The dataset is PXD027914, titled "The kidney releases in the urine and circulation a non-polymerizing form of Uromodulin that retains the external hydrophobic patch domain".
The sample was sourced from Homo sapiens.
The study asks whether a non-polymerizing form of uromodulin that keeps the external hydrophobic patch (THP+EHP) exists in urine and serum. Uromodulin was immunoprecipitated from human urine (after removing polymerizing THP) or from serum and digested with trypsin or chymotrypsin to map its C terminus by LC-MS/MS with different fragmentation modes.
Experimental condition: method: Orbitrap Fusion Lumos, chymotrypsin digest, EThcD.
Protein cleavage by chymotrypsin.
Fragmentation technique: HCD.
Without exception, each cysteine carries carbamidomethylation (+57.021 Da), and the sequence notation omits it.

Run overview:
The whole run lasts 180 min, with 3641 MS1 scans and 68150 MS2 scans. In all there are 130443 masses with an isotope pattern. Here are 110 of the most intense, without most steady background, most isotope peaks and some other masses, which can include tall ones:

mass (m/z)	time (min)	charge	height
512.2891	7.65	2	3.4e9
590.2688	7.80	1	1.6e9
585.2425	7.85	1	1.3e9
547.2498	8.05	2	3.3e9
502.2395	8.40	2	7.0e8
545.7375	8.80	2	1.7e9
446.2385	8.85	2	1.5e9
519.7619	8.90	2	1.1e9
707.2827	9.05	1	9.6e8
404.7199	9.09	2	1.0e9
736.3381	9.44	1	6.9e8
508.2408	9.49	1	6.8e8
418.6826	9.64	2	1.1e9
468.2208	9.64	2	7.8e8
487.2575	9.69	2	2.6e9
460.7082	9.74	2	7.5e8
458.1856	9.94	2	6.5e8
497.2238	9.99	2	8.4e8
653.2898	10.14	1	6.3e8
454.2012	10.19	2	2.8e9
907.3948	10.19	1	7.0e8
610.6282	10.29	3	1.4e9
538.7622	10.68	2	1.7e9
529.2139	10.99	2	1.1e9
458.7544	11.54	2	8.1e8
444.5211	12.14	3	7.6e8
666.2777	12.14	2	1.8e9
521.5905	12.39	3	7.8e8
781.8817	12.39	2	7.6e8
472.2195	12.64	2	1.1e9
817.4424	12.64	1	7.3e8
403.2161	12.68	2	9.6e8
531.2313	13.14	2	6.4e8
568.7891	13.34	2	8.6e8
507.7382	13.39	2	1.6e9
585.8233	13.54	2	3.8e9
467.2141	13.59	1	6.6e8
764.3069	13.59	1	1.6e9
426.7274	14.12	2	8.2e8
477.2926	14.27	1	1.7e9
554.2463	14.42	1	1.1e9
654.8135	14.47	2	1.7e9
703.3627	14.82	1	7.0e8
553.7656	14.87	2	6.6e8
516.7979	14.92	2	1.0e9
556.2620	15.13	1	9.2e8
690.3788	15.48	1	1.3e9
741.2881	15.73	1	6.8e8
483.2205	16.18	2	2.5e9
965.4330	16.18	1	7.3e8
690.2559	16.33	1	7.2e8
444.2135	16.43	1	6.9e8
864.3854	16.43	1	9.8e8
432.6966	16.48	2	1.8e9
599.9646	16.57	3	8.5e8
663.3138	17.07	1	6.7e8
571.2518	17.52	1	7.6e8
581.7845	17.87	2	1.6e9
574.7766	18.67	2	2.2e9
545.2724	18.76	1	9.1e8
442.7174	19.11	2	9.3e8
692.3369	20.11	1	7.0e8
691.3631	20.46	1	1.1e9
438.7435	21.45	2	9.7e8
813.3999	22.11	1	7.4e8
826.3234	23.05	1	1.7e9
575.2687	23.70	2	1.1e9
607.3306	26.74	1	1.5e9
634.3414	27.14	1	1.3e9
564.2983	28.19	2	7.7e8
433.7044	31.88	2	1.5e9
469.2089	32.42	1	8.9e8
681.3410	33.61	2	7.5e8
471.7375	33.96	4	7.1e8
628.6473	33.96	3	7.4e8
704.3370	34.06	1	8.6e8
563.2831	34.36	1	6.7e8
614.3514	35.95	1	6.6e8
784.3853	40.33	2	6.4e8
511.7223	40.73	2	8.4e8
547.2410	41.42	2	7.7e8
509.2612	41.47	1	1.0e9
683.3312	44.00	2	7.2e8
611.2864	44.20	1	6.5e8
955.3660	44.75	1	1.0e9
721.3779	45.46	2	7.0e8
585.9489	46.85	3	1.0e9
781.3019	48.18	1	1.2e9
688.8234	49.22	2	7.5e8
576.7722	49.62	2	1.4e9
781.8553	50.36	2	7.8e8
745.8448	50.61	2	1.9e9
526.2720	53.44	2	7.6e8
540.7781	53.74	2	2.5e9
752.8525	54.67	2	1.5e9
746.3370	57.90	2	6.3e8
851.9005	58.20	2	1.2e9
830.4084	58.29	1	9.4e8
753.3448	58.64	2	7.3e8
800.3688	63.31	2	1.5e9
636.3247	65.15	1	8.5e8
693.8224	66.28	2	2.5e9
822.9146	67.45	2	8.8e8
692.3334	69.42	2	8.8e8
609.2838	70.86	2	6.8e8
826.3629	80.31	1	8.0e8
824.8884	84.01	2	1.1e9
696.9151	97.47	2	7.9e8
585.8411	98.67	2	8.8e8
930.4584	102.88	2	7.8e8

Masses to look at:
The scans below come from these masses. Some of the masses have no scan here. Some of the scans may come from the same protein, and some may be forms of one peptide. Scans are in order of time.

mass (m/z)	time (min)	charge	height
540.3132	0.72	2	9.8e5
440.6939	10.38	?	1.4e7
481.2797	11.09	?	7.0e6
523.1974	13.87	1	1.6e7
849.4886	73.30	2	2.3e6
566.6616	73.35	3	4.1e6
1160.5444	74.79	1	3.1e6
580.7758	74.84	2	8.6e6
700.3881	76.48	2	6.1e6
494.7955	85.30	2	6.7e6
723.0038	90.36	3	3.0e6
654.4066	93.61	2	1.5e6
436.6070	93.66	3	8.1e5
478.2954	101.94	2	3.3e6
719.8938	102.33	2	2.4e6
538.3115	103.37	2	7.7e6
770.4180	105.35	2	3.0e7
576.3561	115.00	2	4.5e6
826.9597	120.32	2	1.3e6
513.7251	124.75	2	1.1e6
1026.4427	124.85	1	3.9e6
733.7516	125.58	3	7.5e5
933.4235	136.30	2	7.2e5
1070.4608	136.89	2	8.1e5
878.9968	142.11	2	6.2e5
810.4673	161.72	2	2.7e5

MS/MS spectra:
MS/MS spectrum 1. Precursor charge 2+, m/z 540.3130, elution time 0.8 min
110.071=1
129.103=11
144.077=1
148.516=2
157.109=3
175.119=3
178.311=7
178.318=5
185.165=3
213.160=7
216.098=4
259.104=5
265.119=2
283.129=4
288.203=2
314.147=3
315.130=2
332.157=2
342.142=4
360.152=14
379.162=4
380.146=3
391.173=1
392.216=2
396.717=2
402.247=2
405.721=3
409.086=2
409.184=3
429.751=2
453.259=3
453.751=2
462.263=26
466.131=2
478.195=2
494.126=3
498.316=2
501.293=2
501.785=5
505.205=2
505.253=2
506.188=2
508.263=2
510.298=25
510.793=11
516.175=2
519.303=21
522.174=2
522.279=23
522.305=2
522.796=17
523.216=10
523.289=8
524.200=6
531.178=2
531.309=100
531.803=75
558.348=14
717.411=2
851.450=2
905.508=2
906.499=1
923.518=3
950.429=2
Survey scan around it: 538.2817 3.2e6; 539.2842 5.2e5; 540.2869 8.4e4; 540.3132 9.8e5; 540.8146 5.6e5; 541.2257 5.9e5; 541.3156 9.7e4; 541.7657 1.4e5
Best hit: RIHDNRIR
Confidence: confident
Lower-ranked matches: n/a
Source protein: Biglycan (BGN, P21810)
Peak assignments: precursor-H2O++ (531.31), precursor-NH3++ (531.80), y7++ (462.26), b4 (522.28), y4 (558.35), y1-H2O (157.11), y6++ (405.72), y1 (175.12), b7++ (453.26), y7 (923.52), y7-NH3++ (453.75), b7 (905.51), y2 (288.20), b4-NH3 (505.25), b6++ (396.72), y7-NH3 (906.50), imm. H (110.07)

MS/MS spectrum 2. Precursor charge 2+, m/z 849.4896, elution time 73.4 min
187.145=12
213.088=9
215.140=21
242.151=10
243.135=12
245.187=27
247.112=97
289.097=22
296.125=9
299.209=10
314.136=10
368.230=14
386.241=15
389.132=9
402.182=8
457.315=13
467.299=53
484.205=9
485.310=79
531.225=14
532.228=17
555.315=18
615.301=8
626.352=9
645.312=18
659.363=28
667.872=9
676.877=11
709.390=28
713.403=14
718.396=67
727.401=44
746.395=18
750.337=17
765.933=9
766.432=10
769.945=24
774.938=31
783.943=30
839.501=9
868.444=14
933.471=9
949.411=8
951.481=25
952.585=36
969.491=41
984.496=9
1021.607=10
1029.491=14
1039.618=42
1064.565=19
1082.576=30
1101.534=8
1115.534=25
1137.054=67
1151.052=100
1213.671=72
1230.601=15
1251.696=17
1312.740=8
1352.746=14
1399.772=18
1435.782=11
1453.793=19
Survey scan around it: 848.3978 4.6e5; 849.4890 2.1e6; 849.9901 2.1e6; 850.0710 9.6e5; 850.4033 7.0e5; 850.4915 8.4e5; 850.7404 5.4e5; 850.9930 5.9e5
Best hit: GLKSVPKEISPDTTLL
Confidence: confident
Lower-ranked matches: n/a
Source protein: Biglycan (BGN, P21810)
Peak assignments: b5 (485.31), y11 (1213.67), b14-H2O++ (718.40), b5-H2O (467.30), b14++ (727.40), b10 (1039.62), b9 (952.59), b15-H2O++ (774.94), b15++ (783.94), y6 (659.36), y2 (245.19), int(TL) (215.14), b14 (1453.79), y13 (1399.77), y7 (746.40), int(PKEIS) (555.32), b12 (1251.70), b4 (386.24), b4-H2O (368.23), b13 (1352.75), a5 (457.32), int(EI) (243.14), int(TL-CO) (187.15), b14-H2O (1435.78), b13++ (676.88), b3 (299.21), int(PDT) (314.14), b10-H2O (1021.61), b12++ (626.35), b13-H2O++ (667.87), int(PD) (213.09), int(PDT-H2O) (296.13), b8 (839.50), y12 (1312.74)

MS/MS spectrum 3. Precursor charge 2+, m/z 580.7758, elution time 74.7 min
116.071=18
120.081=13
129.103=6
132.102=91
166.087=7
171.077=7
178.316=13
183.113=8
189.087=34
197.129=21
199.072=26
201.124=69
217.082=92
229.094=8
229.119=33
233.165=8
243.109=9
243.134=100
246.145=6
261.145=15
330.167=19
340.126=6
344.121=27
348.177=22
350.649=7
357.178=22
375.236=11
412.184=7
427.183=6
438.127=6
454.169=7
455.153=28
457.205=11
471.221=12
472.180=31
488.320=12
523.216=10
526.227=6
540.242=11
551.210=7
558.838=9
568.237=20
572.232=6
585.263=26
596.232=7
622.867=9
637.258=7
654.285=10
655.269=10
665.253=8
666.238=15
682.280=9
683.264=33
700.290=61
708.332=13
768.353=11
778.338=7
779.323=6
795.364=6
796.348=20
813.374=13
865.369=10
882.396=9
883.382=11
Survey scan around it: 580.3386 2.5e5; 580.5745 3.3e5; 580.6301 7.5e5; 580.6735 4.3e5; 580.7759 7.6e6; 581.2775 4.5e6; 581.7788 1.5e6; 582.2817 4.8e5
Best hit: DLQNNDISEL
Confidence: confident
Lower-ranked matches: n/a
Source protein: Biglycan (BGN, P21810)
Peak assignments: y2-H2O (243.13), int(SE) (217.08), y1 (132.10), a2 (201.12), b6 (700.29), int(SE-CO) (189.09), b2 (229.12), b6-NH3 (683.26), int(QNND) (472.18), int(NND) (344.12), int(SE-H2O) (199.07), b5 (585.26), y3 (348.18), b3 (357.18), b7-NH3 (796.35), b5-NH3 (568.24), y3-H2O (330.17), y2 (261.15), b7 (813.37), b4 (471.22), b8-NH3 (883.38), int(NNDI) (457.21), int(QN) (243.11), b6-H2O (682.28), b8-H2O (882.40), int(NN) (229.09), b7-H2O (795.36)

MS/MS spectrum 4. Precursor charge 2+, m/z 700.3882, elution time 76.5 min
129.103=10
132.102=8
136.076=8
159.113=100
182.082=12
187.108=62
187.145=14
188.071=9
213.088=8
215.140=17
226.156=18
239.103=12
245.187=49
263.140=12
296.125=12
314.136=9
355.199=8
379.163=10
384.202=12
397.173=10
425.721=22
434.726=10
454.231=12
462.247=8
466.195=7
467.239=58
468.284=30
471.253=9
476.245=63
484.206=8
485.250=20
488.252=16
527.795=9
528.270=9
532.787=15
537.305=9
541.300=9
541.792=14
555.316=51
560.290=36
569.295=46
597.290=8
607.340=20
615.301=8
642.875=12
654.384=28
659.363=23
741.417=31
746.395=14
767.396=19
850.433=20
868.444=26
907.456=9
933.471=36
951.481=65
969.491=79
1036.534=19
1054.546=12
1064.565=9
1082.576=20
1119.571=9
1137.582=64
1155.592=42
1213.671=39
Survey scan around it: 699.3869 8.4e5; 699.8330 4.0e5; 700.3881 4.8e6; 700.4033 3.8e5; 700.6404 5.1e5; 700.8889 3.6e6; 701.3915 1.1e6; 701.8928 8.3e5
Compared with scan 2, this peptide measures about 298.20 Da lighter. Recurring here: that scan's y2, y6, y7 and y11. Shifted by that mass: scan 2's b5 to 187.11 (b2 here), b8 to 541.30 (b5 here), b9 to 654.38 (b6 here), b10 to 741.42 (b7 here), b13 to 1054.55 (b10 here).
Best hit: SVPKEISPDTTLL
Confidence: confident
Lower-ranked matches: n/a
Source protein: Biglycan (BGN, P21810)
Peak assignments: a2 (159.11), b11-H2O (1137.58), b2 (187.11), int(PKEIS) (555.32), y2 (245.19), b11-H2O++ (569.30), b11 (1155.59), y11 (1213.67), b7 (741.42), int(PKEI) (468.28), b6 (654.38), y6 (659.36), y11++ (607.34), b10-H2O (1036.53), y7 (746.40), b10 (1054.55), int(PDT-H2O) (296.13), b5 (541.30), int(PDTTL) (528.27), int(PDT) (314.14), y1 (132.10), int(PKE) (355.20)

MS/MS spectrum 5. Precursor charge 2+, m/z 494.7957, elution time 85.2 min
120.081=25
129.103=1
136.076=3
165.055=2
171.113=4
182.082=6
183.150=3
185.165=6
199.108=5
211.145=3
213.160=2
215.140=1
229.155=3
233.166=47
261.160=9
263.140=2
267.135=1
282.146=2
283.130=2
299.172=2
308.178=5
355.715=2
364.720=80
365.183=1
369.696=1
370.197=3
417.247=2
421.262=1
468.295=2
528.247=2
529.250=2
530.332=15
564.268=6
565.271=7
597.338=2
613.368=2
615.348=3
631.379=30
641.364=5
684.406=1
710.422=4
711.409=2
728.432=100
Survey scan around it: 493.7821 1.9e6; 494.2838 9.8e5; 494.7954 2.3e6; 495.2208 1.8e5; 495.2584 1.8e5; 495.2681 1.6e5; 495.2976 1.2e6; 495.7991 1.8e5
Best hit: FLPTLREL
Confidence: confident
Lower-ranked matches: n/a
Source protein: Biglycan (BGN, P21810)
Peak assignments: a2 (233.17), y5 (631.38), imm. F (120.08), y4 (530.33), b2 (261.16), int(PT) (199.11), int(PT-CO) (171.11), int(LP) (211.15), int(LP-CO) (183.15), y3 (417.25), int(PTLRE) (597.34), int(PTLR) (468.30), y5-H2O (613.37), y7++ (421.26), int(TL) (215.14)

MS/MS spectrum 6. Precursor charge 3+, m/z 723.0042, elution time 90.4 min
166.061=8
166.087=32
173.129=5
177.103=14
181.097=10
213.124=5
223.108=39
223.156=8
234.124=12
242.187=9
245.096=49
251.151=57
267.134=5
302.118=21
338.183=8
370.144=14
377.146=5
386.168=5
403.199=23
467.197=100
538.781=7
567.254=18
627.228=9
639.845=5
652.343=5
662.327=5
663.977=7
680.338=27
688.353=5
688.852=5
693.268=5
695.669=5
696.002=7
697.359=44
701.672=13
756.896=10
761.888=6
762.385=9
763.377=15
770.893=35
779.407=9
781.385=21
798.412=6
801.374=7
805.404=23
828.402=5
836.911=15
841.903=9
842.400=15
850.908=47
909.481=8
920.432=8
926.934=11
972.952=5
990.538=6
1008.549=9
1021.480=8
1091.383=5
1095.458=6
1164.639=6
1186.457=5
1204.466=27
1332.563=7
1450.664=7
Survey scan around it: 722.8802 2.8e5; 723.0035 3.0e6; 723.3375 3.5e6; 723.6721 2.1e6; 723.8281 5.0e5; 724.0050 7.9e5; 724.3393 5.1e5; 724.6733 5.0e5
Best hit: LHSNN[Deamidated]ITKVGVNDFCPM[Oxidation]GF
Confidence: leaning
Lower-ranked matches: LHSN[Deamidated]NITKVGVNDFCPM[Oxidation]GF - doubtful
Source protein: Biglycan (BGN, P21810)
Peak assignments for the first candidate: y4 (467.20), b2 (251.15), int(PM[Oxidation]) (245.10), b15++ (850.91), b13++ (697.36), y2 (223.11), b14++ (770.89), y1 (166.09), b6 (680.34), y4-CH4SO (403.20), b7 (781.39), int(PM[Oxidation]G) (302.12), b5 (567.25), b15-NH3++ (842.40), b7-H2O (763.38), y3 (370.14), precursor-CH4SO+++ (701.67), y5 (627.23), b15-H2O++ (841.90), b9 (1008.55), b14-NH3++ (762.39), b3 (338.18), b8 (909.48), a2 (223.16), b14-H2O++ (761.89), y10-CH4SO (1095.46), b9-H2O (990.54), b11 (1164.64), b12++ (639.85), int(NDF) (377.15), b17++ (972.95), b13-NH3++ (688.85), a6 (652.34), b13-H2O++ (688.35), b6-H2O (662.33), int(GVND) (386.17)

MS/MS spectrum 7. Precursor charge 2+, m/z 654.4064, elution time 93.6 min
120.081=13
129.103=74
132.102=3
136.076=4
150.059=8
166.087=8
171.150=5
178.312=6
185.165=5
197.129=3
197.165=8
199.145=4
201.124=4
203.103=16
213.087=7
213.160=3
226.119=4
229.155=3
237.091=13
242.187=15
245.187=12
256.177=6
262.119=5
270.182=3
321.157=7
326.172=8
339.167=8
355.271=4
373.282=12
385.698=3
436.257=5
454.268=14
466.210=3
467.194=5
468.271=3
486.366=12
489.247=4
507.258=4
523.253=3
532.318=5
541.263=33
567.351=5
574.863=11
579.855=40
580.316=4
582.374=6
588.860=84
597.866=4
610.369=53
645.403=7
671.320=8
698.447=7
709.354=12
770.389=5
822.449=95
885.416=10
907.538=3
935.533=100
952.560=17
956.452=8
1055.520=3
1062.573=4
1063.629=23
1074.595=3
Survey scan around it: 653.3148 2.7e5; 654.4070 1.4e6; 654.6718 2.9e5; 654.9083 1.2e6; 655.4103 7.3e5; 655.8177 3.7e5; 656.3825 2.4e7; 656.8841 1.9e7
Best hit: RVPSGLPDLKLL
Confidence: confident
Lower-ranked matches: n/a
Source protein: Biglycan (BGN, P21810)
Peak assignments: b9 (935.53), b8 (822.45), b11++ (588.86), b6 (610.37), b11-H2O++ (579.86), b10 (1063.63), int(LK) (242.19), int(PDLK) (454.27), y2 (245.19), y4 (486.37), y3 (373.28), int(LPD) (326.17), int(PD) (213.09), precursor-H2O++ (645.40), y6 (698.45), a6 (582.37), b2 (256.18), b10++ (532.32), y11-H2O++ (567.35), y3-H2O (355.27), a9 (907.54), b9++ (468.27), y1 (132.10), int(VP) (197.13)

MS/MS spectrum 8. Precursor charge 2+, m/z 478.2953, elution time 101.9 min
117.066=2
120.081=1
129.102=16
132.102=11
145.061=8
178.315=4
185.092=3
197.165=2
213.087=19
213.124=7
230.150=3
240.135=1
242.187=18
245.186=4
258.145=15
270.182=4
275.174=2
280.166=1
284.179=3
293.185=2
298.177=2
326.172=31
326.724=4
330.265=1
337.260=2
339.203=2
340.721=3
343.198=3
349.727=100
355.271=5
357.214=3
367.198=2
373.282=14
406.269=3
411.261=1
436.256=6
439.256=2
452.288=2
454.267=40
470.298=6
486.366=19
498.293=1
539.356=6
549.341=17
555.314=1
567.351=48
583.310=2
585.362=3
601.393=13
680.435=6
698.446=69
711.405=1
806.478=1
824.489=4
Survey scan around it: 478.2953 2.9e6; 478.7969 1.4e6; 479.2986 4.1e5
Against scan 7, this peptide measures about 352.22 Da lighter. Shared peaks include scan 7's y1, y2, y3, y4 and y6. Shifted by that mass: that scan's b6 to 258.15 (b3 here), b9 to 583.31 (b6 here), b10 to 711.41 (b7 here).
Best hit: SGLPDLKLL
Confidence: confident
Lower-ranked matches: n/a
Source protein: Biglycan (BGN, P21810)
Peak assignments: y6++ (349.73), y6 (698.45), int(PDLKL) (567.35), int(PDLK) (454.27), int(LPD) (326.17), int(PD) (213.09), y4 (486.37), int(LK) (242.19), b3 (258.15), y3 (373.28), y5 (601.39), y1 (132.10), b2 (145.06), int(DLKL) (470.30), y6-H2O (680.44), y3-H2O (355.27), y2 (245.19), b8 (824.49), int(DLK) (357.21), y7++ (406.27), y6-H2O++ (340.72), int(PD-CO) (185.09), a3 (230.15), b6 (583.31), int(LPDL) (439.26), a2 (117.07), a6 (555.31), b7 (711.41), b3-H2O (240.14), b8-H2O (806.48)

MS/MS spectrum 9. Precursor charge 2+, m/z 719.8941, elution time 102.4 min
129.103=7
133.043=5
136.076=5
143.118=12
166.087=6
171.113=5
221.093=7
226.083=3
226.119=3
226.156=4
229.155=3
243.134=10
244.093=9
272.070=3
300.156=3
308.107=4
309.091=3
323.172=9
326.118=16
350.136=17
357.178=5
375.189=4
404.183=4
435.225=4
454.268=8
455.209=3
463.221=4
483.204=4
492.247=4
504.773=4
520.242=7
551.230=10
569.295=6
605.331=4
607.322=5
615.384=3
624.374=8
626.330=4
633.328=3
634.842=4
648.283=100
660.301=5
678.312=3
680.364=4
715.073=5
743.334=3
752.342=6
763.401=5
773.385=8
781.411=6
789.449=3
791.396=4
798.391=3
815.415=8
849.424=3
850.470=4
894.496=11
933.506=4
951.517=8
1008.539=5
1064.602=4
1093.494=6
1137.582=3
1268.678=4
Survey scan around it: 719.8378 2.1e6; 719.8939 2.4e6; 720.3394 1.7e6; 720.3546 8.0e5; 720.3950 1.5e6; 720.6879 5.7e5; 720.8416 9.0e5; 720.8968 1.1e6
Best hit: GIPKDLPETLNEL
Confidence: fairly confident
Lower-ranked matches: n/a
Source protein: Biglycan (BGN, P21810)
Peak assignments: a2 (143.12), y2-H2O (243.13), y7 (815.42), b9 (951.52), b6 (624.37), y3-H2O (357.18), b2 (171.11), b10 (1064.60), b9-H2O (933.51), b8 (850.47), y11++ (634.84), y3 (375.19), y11 (1268.68), y11-NH3++ (626.33), y7-NH3 (798.39)

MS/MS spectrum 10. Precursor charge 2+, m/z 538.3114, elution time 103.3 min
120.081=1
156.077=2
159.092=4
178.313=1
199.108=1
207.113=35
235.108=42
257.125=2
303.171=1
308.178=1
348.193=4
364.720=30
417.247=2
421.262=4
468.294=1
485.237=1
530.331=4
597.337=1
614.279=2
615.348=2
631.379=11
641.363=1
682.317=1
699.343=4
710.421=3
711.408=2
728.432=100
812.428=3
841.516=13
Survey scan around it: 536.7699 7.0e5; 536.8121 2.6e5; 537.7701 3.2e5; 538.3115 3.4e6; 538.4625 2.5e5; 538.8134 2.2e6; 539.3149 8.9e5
Compared with scan 5, this peptide measures about 87.03 Da heavier. Shared peaks include scan 5's y3, y4, y5 and y7++. Moved by the same mass: that scan's b2 to 348.19 (b3 here).
Best hit: SFLPTLREL
Confidence: confident
Lower-ranked matches: n/a
Source protein: Biglycan (BGN, P21810)
Peak assignments: y6 (728.43), b2 (235.11), a2 (207.11), y6++ (364.72), y7 (841.52), y5 (631.38), y7++ (421.26), y4 (530.33), b3 (348.19), y6-H2O (710.42), y3 (417.25), y6-NH3 (711.41), imm. F (120.08), b6-H2O (641.36), int(PTLRE) (597.34), int(PTLR) (468.29), int(PT) (199.11)

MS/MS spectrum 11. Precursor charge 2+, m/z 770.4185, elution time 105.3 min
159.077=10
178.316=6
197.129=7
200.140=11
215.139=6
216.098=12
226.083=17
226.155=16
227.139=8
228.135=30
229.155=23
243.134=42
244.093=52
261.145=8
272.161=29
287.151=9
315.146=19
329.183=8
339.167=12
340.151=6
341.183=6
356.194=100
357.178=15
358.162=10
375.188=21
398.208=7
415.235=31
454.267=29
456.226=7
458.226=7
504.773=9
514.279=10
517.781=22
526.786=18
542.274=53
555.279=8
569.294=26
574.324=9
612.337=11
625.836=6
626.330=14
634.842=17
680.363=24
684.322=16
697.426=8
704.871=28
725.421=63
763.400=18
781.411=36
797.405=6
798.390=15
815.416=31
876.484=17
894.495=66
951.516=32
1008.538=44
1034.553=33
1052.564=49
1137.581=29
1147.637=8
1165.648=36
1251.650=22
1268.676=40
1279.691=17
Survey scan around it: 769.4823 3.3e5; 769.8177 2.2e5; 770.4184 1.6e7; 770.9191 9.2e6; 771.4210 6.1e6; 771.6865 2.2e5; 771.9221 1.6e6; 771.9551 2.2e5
Against scan 9, the neutral mass is about 101.05 Da heavier. Shared peaks include that scan's y3, y7, y11 and y11++. Moved by the same mass: that scan's b2 to 272.16 (b3 here), b6 to 725.42 (b7 here), b8 to 951.52 (b9 here), b9 to 1052.56 (b10 here), b10 to 1165.65 (b11 here).
Best hit: TGIPKDLPETLNEL
Confidence: confident
Lower-ranked matches: n/a
Source protein: Biglycan (BGN, P21810)
Peak assignments: b7 (725.42), int(NE) (244.09), b10 (1052.56), y2-H2O (243.13), y11 (1268.68), b11 (1165.65), b10-H2O (1034.55), b9 (951.52), y7 (815.42), int(LN) (228.14), int(IPKD) (454.27), b3 (272.16), b13++ (704.87), int(PKDLPE) (680.36), b10-H2O++ (517.78), y11-NH3 (1251.65), y3 (375.19), b10++ (526.79), y11++ (634.84), int(NE-H2O) (226.08), b12 (1279.69), int(PETLNE) (684.32), int(PK) (226.16), y7-NH3 (798.39), y3-H2O (357.18), y11-NH3++ (626.33), int(NE-CO) (216.10), int(LN-CO) (200.14), b6 (612.34), b2 (159.08), y3-NH3 (358.16), b11-H2O++ (574.32), y2 (261.15), b11-H2O (1147.64), int(PETLN) (555.28), int(TLN) (329.18), a7 (697.43), int(TL-H2O) (197.13), int(ETLN) (458.23), int(PKD) (341.18), int(TL) (215.14), y7-H2O (797.41), y11-H2O++ (625.84)

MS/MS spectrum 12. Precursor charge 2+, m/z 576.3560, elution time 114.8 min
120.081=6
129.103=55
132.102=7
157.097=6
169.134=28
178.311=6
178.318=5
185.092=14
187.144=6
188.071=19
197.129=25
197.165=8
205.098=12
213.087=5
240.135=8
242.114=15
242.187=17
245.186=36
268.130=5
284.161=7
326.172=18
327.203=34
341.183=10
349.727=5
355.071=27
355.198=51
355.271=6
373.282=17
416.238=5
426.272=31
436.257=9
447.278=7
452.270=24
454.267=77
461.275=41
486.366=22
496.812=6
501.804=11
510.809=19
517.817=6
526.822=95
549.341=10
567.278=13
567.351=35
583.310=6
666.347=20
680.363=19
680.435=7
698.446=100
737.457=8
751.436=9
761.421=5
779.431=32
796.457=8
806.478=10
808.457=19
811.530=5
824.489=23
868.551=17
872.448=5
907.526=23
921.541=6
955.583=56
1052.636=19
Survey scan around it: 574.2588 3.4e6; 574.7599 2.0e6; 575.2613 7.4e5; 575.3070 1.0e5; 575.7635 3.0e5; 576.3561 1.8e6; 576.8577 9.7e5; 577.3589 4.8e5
Relative to scan 7, this peptide measures about 156.10 Da lighter. Recurring here: that scan's y1, y2, y3, y4 and y6. Moved by the same mass, divided by the ion's charge: that scan's b6 to 454.27 (b5 here), b8 to 666.35 (b7 here), b9 to 779.43 (b8 here), b10 to 907.53 (b9 here), b11++ to 510.81 (b10++ here).
Best hit: VPSGLPDLKLL
Confidence: confident
Lower-ranked matches: n/a
Source protein: Biglycan (BGN, P21810)
Peak assignments: y6 (698.45), y10++ (526.82), b5 (454.27), y9 (955.58), int(PSGL) (355.20), y2 (245.19), precursor-H2O++ (567.35), b8 (779.43), a5 (426.27), a2 (169.13), b2 (197.13), b9 (907.53), y4 (486.37), b7 (666.35), b10++ (510.81), y10 (1052.64), int(LPD) (326.17), int(LK) (242.19), y3 (373.28), y8 (868.55), int(PSG) (242.11), int(PS) (185.09), int(PSGLPD) (567.28), b10-H2O++ (501.80), b4 (341.18), b5-H2O (436.26), a8 (751.44), b3 (284.16), y6-H2O (680.44), y1 (132.10), int(PS-CO) (157.10), y10-H2O++ (517.82), y3-H2O (355.27), int(PD) (213.09), b8-H2O (761.42), y7 (811.53), y6++ (349.73)

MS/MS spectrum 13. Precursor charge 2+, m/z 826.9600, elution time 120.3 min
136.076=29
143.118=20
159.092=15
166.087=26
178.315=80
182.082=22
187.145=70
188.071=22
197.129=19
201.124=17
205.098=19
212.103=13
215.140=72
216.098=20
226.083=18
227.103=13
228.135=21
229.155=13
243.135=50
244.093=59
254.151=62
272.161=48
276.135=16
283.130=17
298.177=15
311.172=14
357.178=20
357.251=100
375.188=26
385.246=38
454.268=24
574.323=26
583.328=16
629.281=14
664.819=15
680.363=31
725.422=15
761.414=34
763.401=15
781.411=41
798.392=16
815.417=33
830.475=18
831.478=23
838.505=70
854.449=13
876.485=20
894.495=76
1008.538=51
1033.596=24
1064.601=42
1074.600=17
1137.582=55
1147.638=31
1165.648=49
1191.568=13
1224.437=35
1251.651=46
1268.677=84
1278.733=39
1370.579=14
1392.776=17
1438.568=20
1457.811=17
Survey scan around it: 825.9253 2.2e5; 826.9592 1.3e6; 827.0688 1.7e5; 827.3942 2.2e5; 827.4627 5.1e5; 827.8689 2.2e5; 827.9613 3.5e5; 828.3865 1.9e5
Against scan 11, this peptide measures about 113.08 Da heavier. Shared peaks include scan 11's y3, y7 and y11. Moved by the same mass: scan 11's b2 to 272.16 (b3 here), b3 to 385.25 (b4 here), b6 to 725.42 (b7 here), b7 to 838.51 (b8 here), b9 to 1064.60 (b10 here).
Best hit: LTGIPKDLPETLNEL
Confidence: confident
Lower-ranked matches: n/a
Source protein: Biglycan (BGN, P21810)
Peak assignments: a4 (357.25), y11 (1268.68), b2 (215.14), a2 (187.15), b8 (838.51), b3-H2O (254.15), int(NE) (244.09), y2-H2O (243.14), b11 (1165.65), b3 (272.16), y11-NH3 (1251.65), b10 (1064.60), b12 (1278.73), b4 (385.25), b14++ (761.41), y7 (815.42), int(PKDLPE) (680.36), b11-H2O (1147.64), y3 (375.19), b11-H2O++ (574.32), int(IPKD) (454.27), int(LN) (228.14), y3-H2O (357.18), int(NE-CO) (216.10), b2-H2O (197.13), int(NE-H2O) (226.08), b13 (1392.78), y7-NH3 (798.39), b11++ (583.33), b7 (725.42), int(PE) (227.10)

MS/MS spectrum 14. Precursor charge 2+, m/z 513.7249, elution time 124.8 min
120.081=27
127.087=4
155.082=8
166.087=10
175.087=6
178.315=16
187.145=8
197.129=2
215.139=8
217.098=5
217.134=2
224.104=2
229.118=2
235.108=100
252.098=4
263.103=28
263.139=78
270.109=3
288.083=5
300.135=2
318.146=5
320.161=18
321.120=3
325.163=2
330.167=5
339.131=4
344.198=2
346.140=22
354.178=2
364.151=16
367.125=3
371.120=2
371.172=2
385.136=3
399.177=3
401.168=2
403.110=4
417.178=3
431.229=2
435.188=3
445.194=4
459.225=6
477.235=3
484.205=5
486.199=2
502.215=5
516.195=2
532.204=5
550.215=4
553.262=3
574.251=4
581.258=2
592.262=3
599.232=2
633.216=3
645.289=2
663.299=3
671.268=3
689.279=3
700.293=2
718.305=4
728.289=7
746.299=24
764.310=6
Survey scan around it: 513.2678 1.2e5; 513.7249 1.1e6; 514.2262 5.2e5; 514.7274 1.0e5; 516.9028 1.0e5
Best hit: DFTLDDGPF
Confidence: confident
Lower-ranked matches: n/a
Source protein: Biglycan (BGN, P21810)
Peak assignments: a2 (235.11), y2 (263.14), b2 (263.10), imm. F (120.08), b7-H2O (746.30), b3-H2O (346.14), y3 (320.16), b3 (364.15), y1 (166.09), int(GP) (155.08), int(TL) (215.14), int(TL-CO) (187.15), b7 (764.31), b4-H2O (459.23), int(TLD) (330.17), y5-H2O (532.20), int(DDG) (288.08), y5 (550.22), int(GP-CO) (127.09), b5-H2O (574.25), int(TLDD) (445.19), b4 (477.24), int(DDGP) (385.14), b6-H2O (689.28), y4 (435.19), int(DGP) (270.11), b5 (592.26), y4-H2O (417.18), y6 (663.30), int(TL-H2O) (197.13), int(LD) (229.12), int(LDDG) (401.17), y6-H2O (645.29)

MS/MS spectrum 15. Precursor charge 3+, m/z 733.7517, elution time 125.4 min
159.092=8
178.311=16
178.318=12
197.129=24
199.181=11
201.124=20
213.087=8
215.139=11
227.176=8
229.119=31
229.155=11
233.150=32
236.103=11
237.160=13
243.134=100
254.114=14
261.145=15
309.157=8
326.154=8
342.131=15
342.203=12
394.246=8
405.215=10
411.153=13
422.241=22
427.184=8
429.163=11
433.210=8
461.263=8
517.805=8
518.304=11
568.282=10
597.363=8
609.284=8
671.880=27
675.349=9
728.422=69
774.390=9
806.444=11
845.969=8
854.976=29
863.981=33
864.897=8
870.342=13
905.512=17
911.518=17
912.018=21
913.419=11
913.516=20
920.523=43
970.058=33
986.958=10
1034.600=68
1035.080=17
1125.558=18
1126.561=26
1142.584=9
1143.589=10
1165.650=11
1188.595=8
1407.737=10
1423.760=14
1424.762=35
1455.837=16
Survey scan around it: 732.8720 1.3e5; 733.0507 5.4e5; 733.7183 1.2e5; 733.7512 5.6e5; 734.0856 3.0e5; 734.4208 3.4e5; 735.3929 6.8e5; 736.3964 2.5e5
Best hit: ISKNHLVEIPPNLPSSLVEL
Confidence: fairly confident
Lower-ranked matches: n/a
Source protein: Biglycan (BGN, P21810)
Peak assignments: y2-H2O (243.13), b13++ (728.42), b9 (1034.60), b17++ (920.52), b16++ (863.98), b18++ (970.06), int(VE) (229.12), b16-H2O++ (854.98), b12++ (671.88), int(IPPN) (422.24), b17-NH3++ (912.02), b2 (201.12), b17-H2O++ (911.52), y19-NH3++ (1035.08), b13 (1455.84), y2 (261.15), y3-H2O (342.20), y11 (1165.65), b9++ isotope (518.30), b9++ (517.81), int(PPN) (309.16), b8++ (461.26)

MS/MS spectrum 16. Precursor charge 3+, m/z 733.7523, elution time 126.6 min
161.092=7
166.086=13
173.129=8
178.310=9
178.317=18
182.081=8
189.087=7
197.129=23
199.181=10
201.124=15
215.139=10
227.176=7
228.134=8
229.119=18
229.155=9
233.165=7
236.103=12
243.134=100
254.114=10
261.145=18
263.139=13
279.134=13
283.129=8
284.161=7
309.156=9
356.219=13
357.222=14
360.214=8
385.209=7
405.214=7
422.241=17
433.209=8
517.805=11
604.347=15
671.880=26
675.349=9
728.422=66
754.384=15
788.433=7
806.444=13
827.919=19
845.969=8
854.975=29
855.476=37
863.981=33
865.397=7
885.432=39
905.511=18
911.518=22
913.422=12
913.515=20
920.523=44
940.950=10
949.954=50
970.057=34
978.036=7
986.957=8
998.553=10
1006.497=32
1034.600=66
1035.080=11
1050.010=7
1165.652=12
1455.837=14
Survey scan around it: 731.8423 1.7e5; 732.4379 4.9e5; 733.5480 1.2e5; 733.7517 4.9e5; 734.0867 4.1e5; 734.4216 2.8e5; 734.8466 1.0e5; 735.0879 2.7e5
Same precursor as scan 15. The peaks in common include scan 15's b12++, b13, b13++, b16++, b17++, b18++, y2 and y11.
Best hit: ISKNHLVEIPPNLPSSLVEL
Confidence: fairly confident
Lower-ranked matches: n/a
Source protein: Biglycan (BGN, P21810)
Peak assignments: y2-H2O (243.13), b13++ (728.42), b9 (1034.60), b17++ (920.52), b16-H2O++ isotope (855.48), b18++ (970.06), b16++ (863.98), b16-H2O++ (854.98), b12++ (671.88), b17-H2O++ (911.52), int(VE) (229.12), y2 (261.15), int(IPPN) (422.24), b2 (201.12), b13 (1455.84), y11 (1165.65), b9++ (517.81), y19-NH3++ (1035.08), int(PPN) (309.16), a2 (173.13), int(NL) (228.13), y3 (360.21), int(LPSS) (385.21)

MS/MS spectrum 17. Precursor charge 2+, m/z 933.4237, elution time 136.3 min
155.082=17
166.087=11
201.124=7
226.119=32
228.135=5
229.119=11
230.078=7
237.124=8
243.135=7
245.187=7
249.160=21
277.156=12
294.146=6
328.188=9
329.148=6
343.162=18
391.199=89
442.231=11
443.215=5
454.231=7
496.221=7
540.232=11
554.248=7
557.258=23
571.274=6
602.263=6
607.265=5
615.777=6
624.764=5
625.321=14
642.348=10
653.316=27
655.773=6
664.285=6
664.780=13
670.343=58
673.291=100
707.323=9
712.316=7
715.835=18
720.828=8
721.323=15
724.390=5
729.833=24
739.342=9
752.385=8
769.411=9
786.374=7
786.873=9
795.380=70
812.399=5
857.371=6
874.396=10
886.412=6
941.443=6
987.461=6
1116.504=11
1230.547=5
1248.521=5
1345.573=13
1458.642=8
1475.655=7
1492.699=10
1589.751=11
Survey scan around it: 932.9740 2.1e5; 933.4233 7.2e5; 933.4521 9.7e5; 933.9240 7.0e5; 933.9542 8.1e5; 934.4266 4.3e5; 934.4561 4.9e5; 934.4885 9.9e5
Best hit: IEMGGNPLENSGFEPGAF
Confidence: confident
Lower-ranked matches: n/a
Source protein: Biglycan (BGN, P21810)
Peak assignments: y4 (391.20), b8-NH3 (795.38), int(PGA) (226.12), y1 (166.09), y2 (237.12), b2 (243.14), b14 (1475.66), int(NPLE) (454.23), b6 (602.26), b9 (941.44), y3 (294.15), b8 (812.40)

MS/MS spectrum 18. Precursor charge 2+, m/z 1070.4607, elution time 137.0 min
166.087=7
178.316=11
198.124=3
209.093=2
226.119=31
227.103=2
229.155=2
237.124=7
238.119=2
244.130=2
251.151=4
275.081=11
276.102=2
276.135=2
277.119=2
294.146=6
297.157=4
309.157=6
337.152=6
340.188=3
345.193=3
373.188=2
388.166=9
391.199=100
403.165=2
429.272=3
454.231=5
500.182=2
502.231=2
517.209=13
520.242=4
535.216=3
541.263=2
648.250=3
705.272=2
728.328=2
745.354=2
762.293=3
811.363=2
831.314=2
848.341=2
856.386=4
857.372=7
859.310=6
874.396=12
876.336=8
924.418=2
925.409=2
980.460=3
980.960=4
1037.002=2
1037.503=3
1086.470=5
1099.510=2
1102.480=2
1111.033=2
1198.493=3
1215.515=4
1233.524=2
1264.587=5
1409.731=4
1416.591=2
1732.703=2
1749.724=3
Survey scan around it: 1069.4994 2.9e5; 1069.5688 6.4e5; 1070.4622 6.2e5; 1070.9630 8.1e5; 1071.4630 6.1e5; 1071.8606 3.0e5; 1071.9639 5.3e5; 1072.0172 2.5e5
Relative to scan 17, the neutral mass is about 274.07 Da heavier. Recurring here: that scan's y1, y2, y3 and y4. Moved by the same mass: that scan's b2 to 517.21 (b4 here), b6 to 876.34 (b8 here), b8 to 1086.47 (b10 here), b9 to 1215.52 (b11 here), b14 to 1749.72 (b16 here).
Best hit: NCIEMGGNPLENSGFEPGAF
Confidence: confident
Lower-ranked matches: n/a
Source protein: Biglycan (BGN, P21810)
Peak assignments: y4 (391.20), int(PGA) (226.12), b4 (517.21), b2 (275.08), b3 (388.17), b8 (876.34), y1 (166.09), y2 (237.12), y3 (294.15), b8-NH3 (859.31), int(NPLE) (454.23), b10 (1086.47), y12 (1264.59), b11 (1215.52), y5 (520.24), b16 (1749.72), b11-NH3 (1198.49), b5 (648.25), int(PLE) (340.19), b7 (762.29), b16-NH3 (1732.70), b6 (705.27), y4-H2O (373.19), int(EP-H2O) (209.09), b13 (1416.59), y5-H2O (502.23), b4-NH3 (500.18), int(PLENS) (541.26), y3-H2O (276.14), int(FE) (277.12), y9 (925.41), int(EP) (227.10), y8 (811.36), int(CIE) (403.17), a8 (848.34)

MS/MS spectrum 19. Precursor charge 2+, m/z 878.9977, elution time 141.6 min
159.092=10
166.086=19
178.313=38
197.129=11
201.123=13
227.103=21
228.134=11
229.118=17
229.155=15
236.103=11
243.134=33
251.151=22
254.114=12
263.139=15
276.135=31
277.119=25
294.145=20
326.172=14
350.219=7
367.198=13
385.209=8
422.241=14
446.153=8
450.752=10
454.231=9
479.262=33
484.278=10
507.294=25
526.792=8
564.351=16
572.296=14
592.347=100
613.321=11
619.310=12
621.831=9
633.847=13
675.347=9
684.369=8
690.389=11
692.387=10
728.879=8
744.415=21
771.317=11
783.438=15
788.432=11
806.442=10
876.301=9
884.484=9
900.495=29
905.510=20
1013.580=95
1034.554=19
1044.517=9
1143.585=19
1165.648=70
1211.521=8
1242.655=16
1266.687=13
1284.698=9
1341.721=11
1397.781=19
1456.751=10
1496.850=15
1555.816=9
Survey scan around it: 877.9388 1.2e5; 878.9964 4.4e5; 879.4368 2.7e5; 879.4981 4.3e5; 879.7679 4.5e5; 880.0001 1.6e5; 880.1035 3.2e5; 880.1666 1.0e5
Compared with scan 15, this peptide measures about 442.25 Da lighter. Recurring here: that scan's y11. Moved by the same mass, divided by the ion's charge: scan 15's b9 to 592.35 (b5 here), b12++ to 450.75 (b8++ here), b13 to 1013.58 (b9 here), b13++ to 507.29 (b9++ here).
Best hit: HLVEIPPNLPSSLVEL
Confidence: confident
Lower-ranked matches: n/a
Source protein: Biglycan (BGN, P21810)
Peak assignments: b5 (592.35), b9 (1013.58), y11 (1165.65), y2-H2O (243.13), b4 (479.26), b8 (900.50), b9++ (507.29), b2 (251.15), y7 (744.42), b13 (1397.78), int(VE) (229.12), a5 (564.35), b14 (1496.85), int(IPPN) (422.24), int(SL) (201.12), b12-H2O (1266.69), b12-H2O++ (633.85), int(PSSLVE) (613.32), int(NL) (228.13), b13-H2O++ (690.39), int(PSSLV) (484.28), b8++ (450.75), b12 (1284.70), int(LPSS) (385.21), b3 (350.22)

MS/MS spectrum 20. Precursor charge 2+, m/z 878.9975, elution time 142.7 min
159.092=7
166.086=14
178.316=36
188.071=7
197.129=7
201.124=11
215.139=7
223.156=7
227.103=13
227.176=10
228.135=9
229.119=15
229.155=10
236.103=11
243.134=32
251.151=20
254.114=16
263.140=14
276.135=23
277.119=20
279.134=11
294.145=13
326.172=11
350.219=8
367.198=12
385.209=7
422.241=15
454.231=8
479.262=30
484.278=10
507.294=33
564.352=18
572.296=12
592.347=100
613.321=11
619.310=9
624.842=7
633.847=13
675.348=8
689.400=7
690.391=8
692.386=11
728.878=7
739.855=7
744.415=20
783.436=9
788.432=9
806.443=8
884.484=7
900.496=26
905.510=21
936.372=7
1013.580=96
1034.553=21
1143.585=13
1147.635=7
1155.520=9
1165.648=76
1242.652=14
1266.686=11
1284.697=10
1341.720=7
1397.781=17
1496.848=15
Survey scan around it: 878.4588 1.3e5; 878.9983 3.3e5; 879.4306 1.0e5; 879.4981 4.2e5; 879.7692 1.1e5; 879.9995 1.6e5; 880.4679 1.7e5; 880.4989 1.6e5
The same precursor as scan 19. Shared peaks include that scan's b8, b9, b9++, b12, b13, b14, y7 and y11.
Best hit: HLVEIPPNLPSSLVEL
Confidence: confident
Lower-ranked matches: n/a
Source protein: Biglycan (BGN, P21810)
Peak assignments: b5 (592.35), b9 (1013.58), y11 (1165.65), b9++ (507.29), y2-H2O (243.13), b4 (479.26), b8 (900.50), y7 (744.42), b2 (251.15), a5 (564.35), b13 (1397.78), int(VE) (229.12), int(IPPN) (422.24), b14 (1496.85), b12-H2O++ (633.85), b12-H2O (1266.69), int(SL) (201.12), int(PSSLVE) (613.32), b12 (1284.70), int(PSSLV) (484.28), int(NL) (228.14), b13-H2O++ (690.39), b3 (350.22), int(LPSS) (385.21), y11-H2O (1147.64), a2 (223.16), b6 (689.40)

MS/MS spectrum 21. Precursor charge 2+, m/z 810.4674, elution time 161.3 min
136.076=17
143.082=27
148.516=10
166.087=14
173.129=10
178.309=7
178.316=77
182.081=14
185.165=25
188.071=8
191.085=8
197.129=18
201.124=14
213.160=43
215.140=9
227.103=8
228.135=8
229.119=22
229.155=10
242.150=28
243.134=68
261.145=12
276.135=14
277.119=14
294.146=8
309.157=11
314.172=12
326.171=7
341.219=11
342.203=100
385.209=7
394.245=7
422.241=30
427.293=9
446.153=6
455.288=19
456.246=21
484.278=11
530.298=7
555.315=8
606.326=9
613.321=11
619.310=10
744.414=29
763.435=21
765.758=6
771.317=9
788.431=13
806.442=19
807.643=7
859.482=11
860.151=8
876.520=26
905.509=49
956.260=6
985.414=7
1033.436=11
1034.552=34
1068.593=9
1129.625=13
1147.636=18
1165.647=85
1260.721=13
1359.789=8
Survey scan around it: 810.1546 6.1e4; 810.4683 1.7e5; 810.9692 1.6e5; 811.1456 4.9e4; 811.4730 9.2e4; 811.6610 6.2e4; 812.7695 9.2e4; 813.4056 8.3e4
Compared with scan 20, the neutral mass is about 137.06 Da lighter. The peaks in common include scan 20's y7 and y11. Shifted by that mass: scan 20's b3 to 213.16 (b2 here), b4 to 342.20 (b3 here), b5 to 455.29 (b4 here), b8 to 763.44 (b7 here), b9 to 876.52 (b8 here).
Best hit: LVEIPPNLPSSLVEL
Confidence: confident
Lower-ranked matches: n/a
Source protein: Biglycan (BGN, P21810)
Peak assignments: b3 (342.20), y11 (1165.65), y2-H2O (243.13), b2 (213.16), int(IPPN) (422.24), y7 (744.41), b8 (876.52), a2 (185.17), int(VE) (229.12), b7 (763.44), b4 (455.29), b11 (1147.64), int(SL) (201.12), b12 (1260.72), b11-H2O (1129.63), y2 (261.15), int(PPN) (309.16), int(PSSLV) (484.28), int(PSSLVE) (613.32), int(SL-CO) (173.13), a4 (427.29), y10 (1068.59), int(PPNLPS) (606.33), b13 (1359.79), int(NL) (228.14), int(LPSS) (385.21)

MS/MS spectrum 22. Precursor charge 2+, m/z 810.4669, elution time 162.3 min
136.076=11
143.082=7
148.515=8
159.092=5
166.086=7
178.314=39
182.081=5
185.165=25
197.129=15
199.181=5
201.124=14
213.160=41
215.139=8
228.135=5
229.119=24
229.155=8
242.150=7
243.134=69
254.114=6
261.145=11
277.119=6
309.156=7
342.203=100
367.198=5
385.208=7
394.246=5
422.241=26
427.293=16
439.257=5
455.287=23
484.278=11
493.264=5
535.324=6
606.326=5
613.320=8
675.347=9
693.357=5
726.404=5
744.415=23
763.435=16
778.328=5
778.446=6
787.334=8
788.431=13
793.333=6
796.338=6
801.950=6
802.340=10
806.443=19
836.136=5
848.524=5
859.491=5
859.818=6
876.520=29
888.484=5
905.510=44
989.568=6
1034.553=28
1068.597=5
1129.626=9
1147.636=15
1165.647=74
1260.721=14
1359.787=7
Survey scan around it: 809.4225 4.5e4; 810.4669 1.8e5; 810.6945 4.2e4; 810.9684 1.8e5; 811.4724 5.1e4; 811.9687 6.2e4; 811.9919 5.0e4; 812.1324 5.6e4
The same precursor as scan 21. Shared peaks include scan 21's b8, b11, b12, b13, y2, y7, y10 and y11.
Best hit: LVEIPPNLPSSLVEL
Confidence: confident
Lower-ranked matches: n/a
Source protein: Biglycan (BGN, P21810)
Peak assignments: b3 (342.20), y11 (1165.65), y2-H2O (243.13), b2 (213.16), b8 (876.52), int(IPPN) (422.24), a2 (185.17), int(VE) (229.12), y7 (744.42), b4 (455.29), b7 (763.44), a4 (427.29), b11 (1147.64), b12 (1260.72), int(SL) (201.12), int(PSSLV) (484.28), y2 (261.15), b11-H2O (1129.63), int(PSSLVE) (613.32), int(LPSS) (385.21), int(PPN) (309.16), b13 (1359.79), precursor-NH3++ (801.95), a8 (848.52), int(VEIP) (439.26), y7-H2O (726.40), int(PPNLPS) (606.33), b8-NH3 (859.49), y10 (1068.60), int(NL) (228.14)

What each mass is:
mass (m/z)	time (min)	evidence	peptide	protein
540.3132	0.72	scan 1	RIHDNRIR	BGN
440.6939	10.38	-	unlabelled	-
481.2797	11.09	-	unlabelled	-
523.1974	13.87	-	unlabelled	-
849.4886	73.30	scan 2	GLKSVPKEISPDTTLL	BGN
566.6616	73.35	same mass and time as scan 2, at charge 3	GLKSVPKEISPDTTLL	BGN
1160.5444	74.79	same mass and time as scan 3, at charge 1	DLQNNDISEL	BGN
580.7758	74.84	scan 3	DLQNNDISEL	BGN
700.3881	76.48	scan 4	SVPKEISPDTTLL	BGN
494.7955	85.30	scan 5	FLPTLREL	BGN
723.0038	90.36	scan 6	LHSNN[Deamidated]ITKVGVNDFCPM[Oxidation]GF (site uncertain)	BGN
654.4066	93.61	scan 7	RVPSGLPDLKLL	BGN
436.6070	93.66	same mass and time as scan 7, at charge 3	RVPSGLPDLKLL	BGN
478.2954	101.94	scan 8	SGLPDLKLL	BGN
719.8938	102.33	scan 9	GIPKDLPETLNEL	BGN
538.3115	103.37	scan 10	SFLPTLREL	BGN
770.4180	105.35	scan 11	TGIPKDLPETLNEL	BGN
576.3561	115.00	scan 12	VPSGLPDLKLL	BGN
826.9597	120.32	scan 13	LTGIPKDLPETLNEL	BGN
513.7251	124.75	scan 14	DFTLDDGPF	BGN
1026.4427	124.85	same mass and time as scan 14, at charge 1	DFTLDDGPF	BGN
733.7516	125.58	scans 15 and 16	ISKNHLVEIPPNLPSSLVEL	BGN
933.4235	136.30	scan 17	IEMGGNPLENSGFEPGAF	BGN
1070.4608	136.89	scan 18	NCIEMGGNPLENSGFEPGAF	BGN
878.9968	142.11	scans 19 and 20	HLVEIPPNLPSSLVEL	BGN
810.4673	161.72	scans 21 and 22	LVEIPPNLPSSLVEL	BGN

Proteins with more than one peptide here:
- Scans 1, 2, 3, 4, 5, 6, 7, 8, 9, 10, 11, 12, 13, 14, 15, 16, 17, 18, 19, 20, 21 and 22: 19 peptides of Biglycan (BGN, P21810). These scans cover residues 26-34, 80-105, 145-172, 186-205, 220-234, 274-282, 291-302 and 307-325 of its 368 residues.